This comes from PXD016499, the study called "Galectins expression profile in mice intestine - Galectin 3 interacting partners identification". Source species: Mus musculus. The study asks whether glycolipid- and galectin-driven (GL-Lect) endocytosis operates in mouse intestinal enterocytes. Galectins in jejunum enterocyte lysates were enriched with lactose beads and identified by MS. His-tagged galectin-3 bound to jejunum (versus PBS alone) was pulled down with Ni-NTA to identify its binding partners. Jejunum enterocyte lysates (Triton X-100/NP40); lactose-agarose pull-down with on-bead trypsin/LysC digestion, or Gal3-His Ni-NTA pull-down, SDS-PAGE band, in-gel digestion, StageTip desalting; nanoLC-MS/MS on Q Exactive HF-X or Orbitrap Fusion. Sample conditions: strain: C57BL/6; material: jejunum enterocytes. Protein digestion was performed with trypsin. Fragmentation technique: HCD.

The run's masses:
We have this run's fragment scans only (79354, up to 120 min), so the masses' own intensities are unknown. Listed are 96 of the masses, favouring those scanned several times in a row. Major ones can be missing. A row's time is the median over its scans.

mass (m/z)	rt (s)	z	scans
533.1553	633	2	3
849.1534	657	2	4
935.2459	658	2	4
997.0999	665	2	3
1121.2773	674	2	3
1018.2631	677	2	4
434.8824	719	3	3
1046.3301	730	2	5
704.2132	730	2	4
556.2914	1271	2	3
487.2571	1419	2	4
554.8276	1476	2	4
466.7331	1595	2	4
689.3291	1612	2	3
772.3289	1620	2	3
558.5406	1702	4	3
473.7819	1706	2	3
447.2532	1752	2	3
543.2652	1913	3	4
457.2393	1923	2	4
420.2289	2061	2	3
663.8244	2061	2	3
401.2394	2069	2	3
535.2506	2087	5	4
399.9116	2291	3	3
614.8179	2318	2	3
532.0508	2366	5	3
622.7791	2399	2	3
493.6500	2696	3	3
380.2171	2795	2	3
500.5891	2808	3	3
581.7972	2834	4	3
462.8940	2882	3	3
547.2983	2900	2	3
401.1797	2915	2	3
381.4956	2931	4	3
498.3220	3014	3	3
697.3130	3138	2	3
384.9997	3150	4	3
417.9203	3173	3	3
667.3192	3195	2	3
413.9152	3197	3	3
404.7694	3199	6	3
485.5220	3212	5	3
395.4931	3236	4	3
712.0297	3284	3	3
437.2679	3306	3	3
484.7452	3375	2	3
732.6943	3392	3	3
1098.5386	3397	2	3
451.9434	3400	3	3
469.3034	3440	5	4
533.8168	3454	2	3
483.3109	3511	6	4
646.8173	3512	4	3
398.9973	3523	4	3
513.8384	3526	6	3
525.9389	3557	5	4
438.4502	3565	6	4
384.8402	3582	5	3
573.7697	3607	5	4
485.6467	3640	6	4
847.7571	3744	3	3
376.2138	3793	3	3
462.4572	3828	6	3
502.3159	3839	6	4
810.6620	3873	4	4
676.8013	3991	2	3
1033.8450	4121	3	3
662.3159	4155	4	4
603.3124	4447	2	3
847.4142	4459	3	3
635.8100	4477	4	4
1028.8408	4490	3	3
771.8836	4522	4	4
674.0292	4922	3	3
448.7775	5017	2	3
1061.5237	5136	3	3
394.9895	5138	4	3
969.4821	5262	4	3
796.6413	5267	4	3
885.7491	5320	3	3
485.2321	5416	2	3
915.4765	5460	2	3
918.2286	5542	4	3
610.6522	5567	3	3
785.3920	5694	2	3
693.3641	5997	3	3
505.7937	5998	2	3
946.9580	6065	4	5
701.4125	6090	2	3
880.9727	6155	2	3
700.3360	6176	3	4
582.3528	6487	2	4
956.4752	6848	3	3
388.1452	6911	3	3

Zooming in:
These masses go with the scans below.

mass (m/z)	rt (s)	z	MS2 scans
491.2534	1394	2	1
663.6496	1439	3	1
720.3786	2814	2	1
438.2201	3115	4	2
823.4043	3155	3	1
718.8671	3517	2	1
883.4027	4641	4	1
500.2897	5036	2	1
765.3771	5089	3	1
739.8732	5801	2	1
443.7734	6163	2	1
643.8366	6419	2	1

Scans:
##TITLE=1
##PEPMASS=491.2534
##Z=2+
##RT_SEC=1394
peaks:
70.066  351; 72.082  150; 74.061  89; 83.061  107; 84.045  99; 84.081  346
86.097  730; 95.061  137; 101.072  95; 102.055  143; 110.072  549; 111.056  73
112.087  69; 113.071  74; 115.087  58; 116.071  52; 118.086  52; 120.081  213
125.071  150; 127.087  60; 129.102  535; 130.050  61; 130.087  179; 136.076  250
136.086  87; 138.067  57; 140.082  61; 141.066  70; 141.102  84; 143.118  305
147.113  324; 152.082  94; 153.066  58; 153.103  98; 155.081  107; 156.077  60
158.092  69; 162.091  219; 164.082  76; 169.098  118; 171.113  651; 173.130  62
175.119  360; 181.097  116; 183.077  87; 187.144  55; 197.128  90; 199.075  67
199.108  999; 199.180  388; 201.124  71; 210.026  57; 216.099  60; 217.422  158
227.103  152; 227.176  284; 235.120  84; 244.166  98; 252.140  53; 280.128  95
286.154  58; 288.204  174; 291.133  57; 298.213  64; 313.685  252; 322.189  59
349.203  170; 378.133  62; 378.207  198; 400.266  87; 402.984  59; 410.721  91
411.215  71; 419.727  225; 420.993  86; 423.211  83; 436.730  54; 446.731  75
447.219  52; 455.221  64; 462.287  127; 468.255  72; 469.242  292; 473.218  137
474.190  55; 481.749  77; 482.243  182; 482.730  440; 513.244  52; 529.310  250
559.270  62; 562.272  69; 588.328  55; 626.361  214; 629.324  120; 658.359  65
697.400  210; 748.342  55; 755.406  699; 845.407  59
Ions assigned:
199.108 → a_2
86.097 → imm(L/I)
755.406 → y_7
175.119 → y_1
70.066 → imm(P)
313.685 → y_6++
529.310 → y_5
626.361 → y_6
378.207 → y_7++
227.103 → b_2
102.055 → a_1
84.045 → imm(E-H2O)
158.092 → y_1-NH3
112.087 → imm(R-NH3)
Ranking:
1) EPEPLSPGR (confidence 0.25)

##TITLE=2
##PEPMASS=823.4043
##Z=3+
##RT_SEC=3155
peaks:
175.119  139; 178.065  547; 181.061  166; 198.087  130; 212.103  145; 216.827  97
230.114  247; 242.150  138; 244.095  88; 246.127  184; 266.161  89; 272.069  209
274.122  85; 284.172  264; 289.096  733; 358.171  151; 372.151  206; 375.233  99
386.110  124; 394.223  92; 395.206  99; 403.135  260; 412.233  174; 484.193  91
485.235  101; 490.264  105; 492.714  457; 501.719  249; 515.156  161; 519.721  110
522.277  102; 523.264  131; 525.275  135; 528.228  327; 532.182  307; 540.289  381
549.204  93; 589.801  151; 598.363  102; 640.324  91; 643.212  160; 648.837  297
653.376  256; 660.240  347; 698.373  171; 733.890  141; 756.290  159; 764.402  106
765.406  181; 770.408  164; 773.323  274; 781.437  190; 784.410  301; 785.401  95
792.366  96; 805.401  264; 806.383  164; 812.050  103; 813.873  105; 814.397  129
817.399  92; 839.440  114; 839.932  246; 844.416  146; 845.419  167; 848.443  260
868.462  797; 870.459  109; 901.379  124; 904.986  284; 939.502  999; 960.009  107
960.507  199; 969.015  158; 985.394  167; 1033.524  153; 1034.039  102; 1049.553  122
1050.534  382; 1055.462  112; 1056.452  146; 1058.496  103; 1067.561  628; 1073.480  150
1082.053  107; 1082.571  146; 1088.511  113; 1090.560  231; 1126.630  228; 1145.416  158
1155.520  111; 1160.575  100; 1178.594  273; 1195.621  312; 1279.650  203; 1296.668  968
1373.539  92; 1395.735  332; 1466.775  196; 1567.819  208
Ions assigned:
939.502 → y_8
1296.668 → y_11
868.462 → y_7
289.096 → b_2
1067.561 → y_9
1050.534 → y_9-NH3
540.289 → y_4
660.240 → b_5
1395.735 → y_12
1195.621 → y_10
532.182 → b_4
784.410 → y_14++
648.837 → y_11++
904.986 → y_16++
773.323 → b_6
1178.594 → y_10-NH3
284.172 → y_2
403.135 → b_3
848.443 → y_15++
653.376 → y_5
230.114 → internal QT
839.932 → y_15-NH3++
1090.560 → y_19++
272.069 → b_2-NH3
1567.819 → y_14
372.151 → internal QNE
1279.650 → y_11-NH3
960.507 → y_17-NH3++
1466.775 → y_13
781.437 → y_6
412.233 → y_3
698.373 → y_12++
515.156 → b_4-NH3
643.212 → b_5-NH3
969.015 → y_17++
358.171 → internal TQQ
589.801 → y_10-NH3++
1073.480 → b_9
1056.452 → b_9-NH3
212.103 → internal QT-H2O
733.890 → y_13++
242.150 → internal QL
525.275 → y_9-H2O++
523.264 → y_4-NH3
901.379 → b_7
386.110 → b_3-NH3
1049.553 → y_9-H2O
839.440 → y_15-H2O++
1055.462 → b_9-H2O
1155.520 → b_10-NH3
1082.053 → y_19-NH3++
960.009 → y_17-H2O++
764.402 → y_6-NH3
522.277 → y_4-H2O
485.235 → internal NEQL
395.206 → y_3-NH3
817.399 → precursor-H2O+++
394.223 → y_3-H2O
640.324 → y_11-NH3++
266.161 → y_2-H2O
244.095 → internal NE
Ranking:
1) C(cam)QNEQLQTAVTQQASQIQQHK (confidence 0.99)

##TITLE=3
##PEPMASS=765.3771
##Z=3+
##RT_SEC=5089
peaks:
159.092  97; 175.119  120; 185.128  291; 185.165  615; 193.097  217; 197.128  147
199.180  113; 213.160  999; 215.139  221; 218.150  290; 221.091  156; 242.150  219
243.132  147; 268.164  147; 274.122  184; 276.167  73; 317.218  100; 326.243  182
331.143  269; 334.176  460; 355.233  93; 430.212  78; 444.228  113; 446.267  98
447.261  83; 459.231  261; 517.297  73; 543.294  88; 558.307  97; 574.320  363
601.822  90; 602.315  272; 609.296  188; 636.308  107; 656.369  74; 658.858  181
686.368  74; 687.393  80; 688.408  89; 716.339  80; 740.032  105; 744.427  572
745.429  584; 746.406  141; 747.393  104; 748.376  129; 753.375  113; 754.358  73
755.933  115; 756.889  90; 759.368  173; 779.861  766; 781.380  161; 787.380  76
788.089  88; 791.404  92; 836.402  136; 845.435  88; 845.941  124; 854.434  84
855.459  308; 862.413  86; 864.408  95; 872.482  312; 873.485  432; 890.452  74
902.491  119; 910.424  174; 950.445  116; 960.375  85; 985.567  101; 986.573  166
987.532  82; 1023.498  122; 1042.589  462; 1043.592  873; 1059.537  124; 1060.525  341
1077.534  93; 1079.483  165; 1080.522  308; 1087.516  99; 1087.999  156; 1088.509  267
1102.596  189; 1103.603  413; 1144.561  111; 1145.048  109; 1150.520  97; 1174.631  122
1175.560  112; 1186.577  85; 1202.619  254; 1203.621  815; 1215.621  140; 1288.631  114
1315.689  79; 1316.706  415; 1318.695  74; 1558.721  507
Ions assigned:
242.150 → b_2
759.368 → precursor-H2O+++
1079.483 → y_8
1215.621 → b_11
175.119 → y_1
950.445 → y_7
444.228 → b_4-H2O
1150.520 → y_9
688.408 → b_6
716.339 → y_5
787.380 → y_6
276.167 → y_2
Ranking:
1) (cam)-AIGYLIPLMDAEYANYYTR (confidence 0.25)

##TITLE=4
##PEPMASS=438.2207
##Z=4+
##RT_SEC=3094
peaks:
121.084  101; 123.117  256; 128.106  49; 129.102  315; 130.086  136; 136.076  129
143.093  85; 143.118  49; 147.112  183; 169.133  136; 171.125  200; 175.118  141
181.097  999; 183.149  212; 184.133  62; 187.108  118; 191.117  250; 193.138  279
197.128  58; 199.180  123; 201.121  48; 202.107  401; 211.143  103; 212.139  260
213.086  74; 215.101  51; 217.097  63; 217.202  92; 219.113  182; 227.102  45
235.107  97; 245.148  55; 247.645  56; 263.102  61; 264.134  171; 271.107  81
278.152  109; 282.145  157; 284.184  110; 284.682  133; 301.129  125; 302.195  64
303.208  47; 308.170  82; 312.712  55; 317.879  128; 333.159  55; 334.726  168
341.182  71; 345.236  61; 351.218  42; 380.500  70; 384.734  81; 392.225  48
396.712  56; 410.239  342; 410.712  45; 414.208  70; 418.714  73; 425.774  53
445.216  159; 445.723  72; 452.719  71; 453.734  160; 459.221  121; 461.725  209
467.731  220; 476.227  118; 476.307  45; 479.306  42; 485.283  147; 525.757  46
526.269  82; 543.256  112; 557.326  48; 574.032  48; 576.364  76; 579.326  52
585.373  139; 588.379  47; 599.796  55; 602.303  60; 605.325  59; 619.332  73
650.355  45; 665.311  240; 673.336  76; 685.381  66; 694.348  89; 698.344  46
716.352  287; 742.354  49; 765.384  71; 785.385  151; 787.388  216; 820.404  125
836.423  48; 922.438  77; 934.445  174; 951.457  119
Ions assigned: none made
Ranking: no peptide assigned
Several fragments fit a peptide of similar m/z: FDVDAADEKFR, charge 3, m/z 438.21; its peaks: y_1 175.118, b_2 263.102, y_4 579.326, y_5 694.348, y_6 765.384, y_7 836.423, y_8 951.457

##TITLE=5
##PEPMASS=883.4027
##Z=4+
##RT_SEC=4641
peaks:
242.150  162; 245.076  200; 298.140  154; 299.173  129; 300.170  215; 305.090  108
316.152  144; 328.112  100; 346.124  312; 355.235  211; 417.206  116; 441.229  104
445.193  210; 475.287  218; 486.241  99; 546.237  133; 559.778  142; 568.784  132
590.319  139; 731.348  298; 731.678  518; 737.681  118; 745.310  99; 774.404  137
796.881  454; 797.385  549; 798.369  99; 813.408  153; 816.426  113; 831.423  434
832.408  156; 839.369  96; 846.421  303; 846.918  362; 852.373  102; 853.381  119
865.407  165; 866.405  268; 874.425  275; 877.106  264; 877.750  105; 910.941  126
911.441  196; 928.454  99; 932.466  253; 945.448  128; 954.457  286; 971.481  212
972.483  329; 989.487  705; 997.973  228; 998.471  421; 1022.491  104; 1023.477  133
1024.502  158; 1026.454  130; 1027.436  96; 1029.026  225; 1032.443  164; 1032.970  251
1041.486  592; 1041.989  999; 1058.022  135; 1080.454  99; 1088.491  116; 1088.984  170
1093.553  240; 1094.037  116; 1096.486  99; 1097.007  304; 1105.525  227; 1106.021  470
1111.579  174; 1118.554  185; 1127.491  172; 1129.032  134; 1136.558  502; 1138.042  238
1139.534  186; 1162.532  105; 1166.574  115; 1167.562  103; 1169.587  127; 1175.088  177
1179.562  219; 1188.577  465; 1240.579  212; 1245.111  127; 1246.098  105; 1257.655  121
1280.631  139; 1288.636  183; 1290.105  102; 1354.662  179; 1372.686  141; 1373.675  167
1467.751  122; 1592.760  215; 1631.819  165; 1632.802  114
Ions assigned:
475.287 → y_4
445.193 → b_4
1288.636 → y_23-H2O++
1354.662 → y_12
1088.984 → b_20++
865.407 → y_23+++
1032.443 → b_19++
298.140 → b_3-H2O
316.152 → b_3
590.319 → y_5
546.237 → b_5
1467.751 → y_13
1080.454 → b_20-NH3++
928.454 → y_17-H2O++
Ranking:
1) VTDETSGC(cam)SLTC(cam)AQFHPDGLIFGTGTM(cam)DSQIK (confidence 0.35)

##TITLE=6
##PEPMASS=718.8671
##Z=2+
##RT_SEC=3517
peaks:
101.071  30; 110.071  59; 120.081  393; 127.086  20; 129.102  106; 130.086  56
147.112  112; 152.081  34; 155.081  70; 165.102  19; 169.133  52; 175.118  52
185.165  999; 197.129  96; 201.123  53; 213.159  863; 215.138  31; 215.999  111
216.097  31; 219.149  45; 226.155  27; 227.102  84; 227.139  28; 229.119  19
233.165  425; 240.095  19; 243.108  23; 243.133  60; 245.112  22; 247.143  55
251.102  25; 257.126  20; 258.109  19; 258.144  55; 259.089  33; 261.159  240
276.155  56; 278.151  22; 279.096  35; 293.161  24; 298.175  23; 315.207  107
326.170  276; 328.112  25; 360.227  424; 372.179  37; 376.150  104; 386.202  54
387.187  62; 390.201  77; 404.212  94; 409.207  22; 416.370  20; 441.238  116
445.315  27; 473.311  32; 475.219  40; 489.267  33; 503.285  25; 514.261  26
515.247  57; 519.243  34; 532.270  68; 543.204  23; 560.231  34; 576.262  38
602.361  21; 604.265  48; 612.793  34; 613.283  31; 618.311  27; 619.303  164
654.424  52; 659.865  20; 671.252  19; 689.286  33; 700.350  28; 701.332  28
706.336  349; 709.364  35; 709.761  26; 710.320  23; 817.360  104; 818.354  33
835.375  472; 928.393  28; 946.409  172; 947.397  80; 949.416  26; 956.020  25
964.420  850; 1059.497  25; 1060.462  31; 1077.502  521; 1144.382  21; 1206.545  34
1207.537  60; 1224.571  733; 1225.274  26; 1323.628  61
Ions assigned:
185.165 → a_2
213.159 → b_2
964.420 → y_8
1224.571 → y_10
1077.502 → y_9
835.375 → y_7
233.165 → internal FL-CO
360.227 → b_3
120.081 → imm(F)
706.336 → y_6
261.159 → internal FL
946.409 → y_8-H2O
619.303 → y_5
147.112 → y_1
129.102 → y_1-H2O
817.360 → y_7-H2O
404.212 → y_3
947.397 → y_8-NH3
390.201 → internal FLE
532.270 → y_4
387.187 → y_3-NH3
1323.628 → y_11
243.133 → internal LE
1207.537 → y_10-NH3
515.247 → y_4-NH3
276.155 → y_2
130.086 → y_1-NH3
247.143 → internal VF
258.144 → y_2-H2O
386.202 → y_3-H2O
219.149 → internal VF-CO
372.179 → internal LEE
519.243 → internal FLEE
612.793 → y_10++
489.267 → internal VFLE
818.354 → y_7-NH3
473.311 → b_4
215.138 → internal LE-CO
216.097 → internal SQ
101.071 → imm(Q)
445.315 → a_4
514.261 → y_4-H2O
1059.497 → y_9-H2O
257.126 → internal QQ
240.095 → internal QE-H2O
258.109 → internal QE
Ranking:
1) IVFLEESSQQEK (confidence 0.99)

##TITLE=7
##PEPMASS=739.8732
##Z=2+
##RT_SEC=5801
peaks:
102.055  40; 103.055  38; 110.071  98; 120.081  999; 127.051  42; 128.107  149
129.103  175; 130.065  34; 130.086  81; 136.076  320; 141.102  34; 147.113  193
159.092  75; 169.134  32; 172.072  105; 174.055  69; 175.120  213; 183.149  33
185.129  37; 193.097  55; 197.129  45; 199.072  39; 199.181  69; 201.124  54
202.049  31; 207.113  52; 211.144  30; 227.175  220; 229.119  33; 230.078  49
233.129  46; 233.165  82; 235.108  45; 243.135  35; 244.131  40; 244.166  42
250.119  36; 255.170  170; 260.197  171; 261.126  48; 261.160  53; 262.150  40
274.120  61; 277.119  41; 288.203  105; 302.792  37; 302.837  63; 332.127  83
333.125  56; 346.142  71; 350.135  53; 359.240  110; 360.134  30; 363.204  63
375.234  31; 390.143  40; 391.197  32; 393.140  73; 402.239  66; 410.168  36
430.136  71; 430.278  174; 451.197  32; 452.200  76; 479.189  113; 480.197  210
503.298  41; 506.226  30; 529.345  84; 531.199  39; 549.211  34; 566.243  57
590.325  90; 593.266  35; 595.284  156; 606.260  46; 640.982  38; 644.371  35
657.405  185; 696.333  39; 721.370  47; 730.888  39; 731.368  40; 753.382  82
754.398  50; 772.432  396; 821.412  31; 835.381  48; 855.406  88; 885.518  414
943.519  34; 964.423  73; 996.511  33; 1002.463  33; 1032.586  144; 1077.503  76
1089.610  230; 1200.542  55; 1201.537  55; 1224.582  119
Ions assigned:
120.081 → imm(F)
227.175 → a_2
147.113 → y_1
129.103 → y_1-H2O
255.170 → b_2
128.107 → a_1
1224.582 → y_10
130.086 → y_1-NH3
1077.503 → y_9
964.423 → y_8
402.239 → b_3
835.381 → y_7
102.055 → imm(E)
644.371 → b_5
Ranking:
1) (ac)-IVFLEESSQQEK (confidence 0.35)

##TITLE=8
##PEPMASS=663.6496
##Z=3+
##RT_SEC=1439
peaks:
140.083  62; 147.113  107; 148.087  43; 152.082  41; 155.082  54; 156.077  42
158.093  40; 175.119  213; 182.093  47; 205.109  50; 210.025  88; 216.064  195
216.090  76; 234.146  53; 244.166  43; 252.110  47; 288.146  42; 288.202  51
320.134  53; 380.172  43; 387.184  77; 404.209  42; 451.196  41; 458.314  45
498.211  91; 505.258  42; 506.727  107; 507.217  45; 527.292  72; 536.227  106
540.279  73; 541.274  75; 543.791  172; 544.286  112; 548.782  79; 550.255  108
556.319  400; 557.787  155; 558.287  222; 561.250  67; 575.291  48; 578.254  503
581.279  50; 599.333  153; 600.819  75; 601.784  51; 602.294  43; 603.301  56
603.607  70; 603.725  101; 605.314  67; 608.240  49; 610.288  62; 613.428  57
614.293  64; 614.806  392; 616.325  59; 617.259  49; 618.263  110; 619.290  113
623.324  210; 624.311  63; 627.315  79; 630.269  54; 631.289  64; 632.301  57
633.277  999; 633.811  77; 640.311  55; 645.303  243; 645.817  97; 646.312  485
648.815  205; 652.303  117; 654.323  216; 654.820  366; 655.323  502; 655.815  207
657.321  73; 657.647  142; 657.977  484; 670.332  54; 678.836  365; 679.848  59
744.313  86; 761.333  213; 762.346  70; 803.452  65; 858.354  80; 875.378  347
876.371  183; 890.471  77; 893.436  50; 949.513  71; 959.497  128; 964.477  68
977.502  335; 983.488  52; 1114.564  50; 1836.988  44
Ions assigned:
633.277 → y_6
657.977 → precursor-NH3+++
614.806 → b_10++
678.836 → b_11++
875.378 → y_8
977.502 → b_8
761.333 → y_7
175.119 → y_1
557.787 → b_9++
657.647 → precursor-H2O+++
959.497 → b_8-H2O
506.727 → y_9++
536.227 → y_5
498.211 → y_9-NH3++
744.313 → y_7-NH3
858.354 → y_8-NH3
548.782 → b_9-H2O++
890.471 → b_7
527.292 → b_4
949.513 → a_8
1114.564 → b_9
158.093 → y_1-NH3
Ranking:
1) LRQEIYSSHNQPSC(cam)GGR (confidence 0.99)

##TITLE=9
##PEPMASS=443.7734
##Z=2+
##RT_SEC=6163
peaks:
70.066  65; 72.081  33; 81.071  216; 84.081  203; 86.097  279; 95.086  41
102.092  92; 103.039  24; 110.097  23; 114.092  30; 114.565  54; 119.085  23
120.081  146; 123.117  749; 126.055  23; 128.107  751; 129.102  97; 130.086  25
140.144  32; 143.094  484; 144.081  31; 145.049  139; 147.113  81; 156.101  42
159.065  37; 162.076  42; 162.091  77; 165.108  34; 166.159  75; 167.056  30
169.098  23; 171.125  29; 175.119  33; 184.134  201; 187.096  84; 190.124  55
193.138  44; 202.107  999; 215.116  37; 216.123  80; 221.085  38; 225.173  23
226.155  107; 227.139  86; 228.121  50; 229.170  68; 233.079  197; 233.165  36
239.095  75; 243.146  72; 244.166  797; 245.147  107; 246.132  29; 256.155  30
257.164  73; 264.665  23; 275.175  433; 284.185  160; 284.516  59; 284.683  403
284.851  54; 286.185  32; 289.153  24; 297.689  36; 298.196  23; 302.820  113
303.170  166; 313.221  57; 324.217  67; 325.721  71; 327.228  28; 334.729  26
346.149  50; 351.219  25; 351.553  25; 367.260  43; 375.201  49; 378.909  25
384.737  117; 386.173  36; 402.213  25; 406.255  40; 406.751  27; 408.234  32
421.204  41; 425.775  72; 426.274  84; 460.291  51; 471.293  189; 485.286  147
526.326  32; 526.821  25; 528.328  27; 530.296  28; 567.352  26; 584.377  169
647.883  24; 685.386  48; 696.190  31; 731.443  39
Ions assigned:
244.166 → y_2
128.107 → a_1
275.175 → a_2
86.097 → imm(L/I)
84.081 → imm(K-NH3)
471.293 → y_5
584.377 → y_6
303.170 → b_2
120.081 → imm(F)
226.155 → y_2-H2O
129.102 → y_1-H2O
227.139 → y_2-NH3
147.113 → y_1
70.066 → imm(P)
375.201 → internal FIGG
156.101 → b_1
731.443 → y_7
530.296 → b_5
567.352 → y_6-NH3
130.086 → y_1-NH3
Ranking:
1) (ac)-LFIGGIPK (confidence 0.90)

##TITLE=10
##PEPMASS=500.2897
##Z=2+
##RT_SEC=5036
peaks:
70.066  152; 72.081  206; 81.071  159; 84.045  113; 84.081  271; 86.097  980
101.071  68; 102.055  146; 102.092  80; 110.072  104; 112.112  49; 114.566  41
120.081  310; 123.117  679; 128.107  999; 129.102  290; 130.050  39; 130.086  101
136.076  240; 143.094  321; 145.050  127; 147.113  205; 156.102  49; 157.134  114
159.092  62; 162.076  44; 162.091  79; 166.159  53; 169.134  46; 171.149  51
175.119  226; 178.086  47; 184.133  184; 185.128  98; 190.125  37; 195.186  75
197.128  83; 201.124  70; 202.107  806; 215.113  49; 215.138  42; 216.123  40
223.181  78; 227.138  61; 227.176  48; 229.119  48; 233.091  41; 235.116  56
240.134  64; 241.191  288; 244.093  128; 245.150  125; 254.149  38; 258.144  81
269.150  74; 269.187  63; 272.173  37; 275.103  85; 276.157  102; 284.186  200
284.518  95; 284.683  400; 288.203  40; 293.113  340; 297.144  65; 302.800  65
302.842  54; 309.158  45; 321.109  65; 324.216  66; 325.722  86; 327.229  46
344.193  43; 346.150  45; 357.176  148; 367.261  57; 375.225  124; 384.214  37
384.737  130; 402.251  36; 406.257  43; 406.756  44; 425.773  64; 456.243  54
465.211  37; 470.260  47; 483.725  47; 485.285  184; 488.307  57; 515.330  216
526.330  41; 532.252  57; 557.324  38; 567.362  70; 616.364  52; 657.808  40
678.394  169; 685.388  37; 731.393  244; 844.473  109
Ions assigned:
128.107 → a_1
86.097 → imm(L/I)
129.102 → y_1-H2O
241.191 → a_2
84.081 → imm(K-NH3)
731.393 → y_6
72.081 → imm(V)
147.113 → y_1
357.176 → internal LDQ
102.055 → imm(E)
375.225 → y_3
84.045 → imm(E-H2O)
844.473 → y_7
276.157 → y_2
130.086 → y_1-NH3
258.144 → y_2-H2O
101.071 → imm(Q)
269.187 → b_2
488.307 → y_4
456.243 → internal DQIV
616.364 → y_5
156.102 → b_1
470.260 → internal LDQI
384.214 → b_3
Ranking:
1) (ac)-LLDQIVEK (confidence 0.75)

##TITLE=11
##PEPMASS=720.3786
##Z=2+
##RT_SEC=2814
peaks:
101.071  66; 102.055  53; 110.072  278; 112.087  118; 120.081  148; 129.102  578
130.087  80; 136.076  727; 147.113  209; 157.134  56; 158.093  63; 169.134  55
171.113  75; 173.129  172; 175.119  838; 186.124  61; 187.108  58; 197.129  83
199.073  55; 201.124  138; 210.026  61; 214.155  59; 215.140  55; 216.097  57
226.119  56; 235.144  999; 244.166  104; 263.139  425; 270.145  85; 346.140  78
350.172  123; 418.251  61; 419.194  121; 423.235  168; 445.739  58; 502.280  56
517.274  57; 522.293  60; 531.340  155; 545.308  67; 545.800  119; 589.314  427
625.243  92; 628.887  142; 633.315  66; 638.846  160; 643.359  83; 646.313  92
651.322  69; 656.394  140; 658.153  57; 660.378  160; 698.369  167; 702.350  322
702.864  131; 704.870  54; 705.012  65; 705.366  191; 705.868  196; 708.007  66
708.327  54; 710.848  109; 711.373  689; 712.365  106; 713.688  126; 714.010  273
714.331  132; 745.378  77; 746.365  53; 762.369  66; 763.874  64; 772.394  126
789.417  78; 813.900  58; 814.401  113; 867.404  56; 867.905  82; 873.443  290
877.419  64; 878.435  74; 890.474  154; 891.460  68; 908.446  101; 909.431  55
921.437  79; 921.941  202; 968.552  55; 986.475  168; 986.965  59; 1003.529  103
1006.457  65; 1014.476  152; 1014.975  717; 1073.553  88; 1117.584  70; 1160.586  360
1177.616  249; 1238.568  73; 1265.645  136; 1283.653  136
Ions assigned:
235.144 → a_2
175.119 → y_1
136.076 → imm(Y)
711.373 → precursor-H2O++
589.314 → y_10++
263.139 → b_2
1160.586 → y_10-NH3
873.443 → y_7-NH3
1177.616 → y_10
173.129 → internal SL-CO
660.378 → y_5
638.846 → y_11++
531.340 → y_4
890.474 → y_7
201.124 → internal SL
1265.645 → b_11
772.394 → y_6-NH3
350.172 → b_3
419.194 → b_4-H2O
545.800 → y_9++
112.087 → imm(R-NH3)
1073.553 → y_9-NH3
643.359 → y_5-NH3
197.129 → internal LT-H2O
789.417 → y_6
762.369 → b_7-H2O
633.315 → b_11++
158.093 → y_1-NH3
418.251 → y_3
187.108 → internal VS
445.739 → y_7++
502.280 → y_8++
909.431 → b_8
215.140 → internal LT
102.055 → imm(E)
Ranking:
1) YVSSLTEEISRR (confidence 0.99)

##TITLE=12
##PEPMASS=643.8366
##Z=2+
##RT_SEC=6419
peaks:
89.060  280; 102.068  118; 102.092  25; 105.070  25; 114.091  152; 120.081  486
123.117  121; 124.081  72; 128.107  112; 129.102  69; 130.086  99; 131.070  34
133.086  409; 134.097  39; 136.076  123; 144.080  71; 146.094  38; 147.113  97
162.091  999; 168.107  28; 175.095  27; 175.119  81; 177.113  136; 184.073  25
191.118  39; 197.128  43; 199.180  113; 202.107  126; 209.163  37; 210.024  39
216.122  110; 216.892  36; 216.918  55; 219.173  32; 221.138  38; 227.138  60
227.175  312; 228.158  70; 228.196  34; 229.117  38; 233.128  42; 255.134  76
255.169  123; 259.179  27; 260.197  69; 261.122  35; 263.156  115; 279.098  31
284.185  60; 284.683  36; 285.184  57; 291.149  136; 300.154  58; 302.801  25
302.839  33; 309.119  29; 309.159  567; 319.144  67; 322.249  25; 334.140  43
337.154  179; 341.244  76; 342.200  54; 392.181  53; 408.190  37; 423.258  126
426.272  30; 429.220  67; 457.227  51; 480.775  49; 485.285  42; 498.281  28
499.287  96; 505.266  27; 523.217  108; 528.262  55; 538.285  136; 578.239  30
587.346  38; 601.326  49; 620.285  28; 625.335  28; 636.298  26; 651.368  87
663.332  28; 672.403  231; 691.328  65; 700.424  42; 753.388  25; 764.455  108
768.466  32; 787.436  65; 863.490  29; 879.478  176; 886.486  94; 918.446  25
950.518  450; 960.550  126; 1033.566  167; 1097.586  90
Ions assigned:
162.091 → a_1
309.159 → a_2
120.081 → imm(F)
950.518 → y_8
227.175 → internal LL
337.154 → b_2
879.478 → y_7
538.285 → y_4
423.258 → y_3
136.076 → imm(Y)
199.180 → internal LL-CO
764.455 → y_6
523.217 → b_4
130.086 → y_1-NH3
147.113 → y_1
1097.586 → y_9
651.368 → y_5
260.197 → y_2
129.102 → y_1-H2O
319.144 → b_2-H2O
300.154 → internal ADL
342.200 → internal DLL
392.181 → internal LDY
457.227 → internal DLLD
334.140 → internal FAD
229.117 → internal DL
408.190 → b_3
279.098 → internal DY
505.266 → internal LLDY
636.298 → b_5
Ranking:
1) (ac)-FFADLLDYIK (confidence 0.85)

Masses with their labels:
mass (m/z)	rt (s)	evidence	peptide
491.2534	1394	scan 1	EPEPLSPGR (only a guess)
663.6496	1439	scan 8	LRQEIYSSHNQPSC(cam)GGR
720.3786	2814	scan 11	YVSSLTEEISRR
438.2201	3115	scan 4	unassigned
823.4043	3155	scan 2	C(cam)QNEQLQTAVTQQASQIQQHK
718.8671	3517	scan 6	IVFLEESSQQEK
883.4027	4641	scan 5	VTDETSGC(cam)SLTC(cam)AQFHPDGLIFGTGTM(cam)DSQIK (only a guess)
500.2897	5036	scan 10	(ac)-LLDQIVEK (uncertain)
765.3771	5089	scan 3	(cam)-AIGYLIPLMDAEYANYYTR (only a guess)
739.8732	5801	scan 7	(ac)-IVFLEESSQQEK (only a guess)
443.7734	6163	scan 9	(ac)-LFIGGIPK
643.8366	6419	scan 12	(ac)-FFADLLDYIK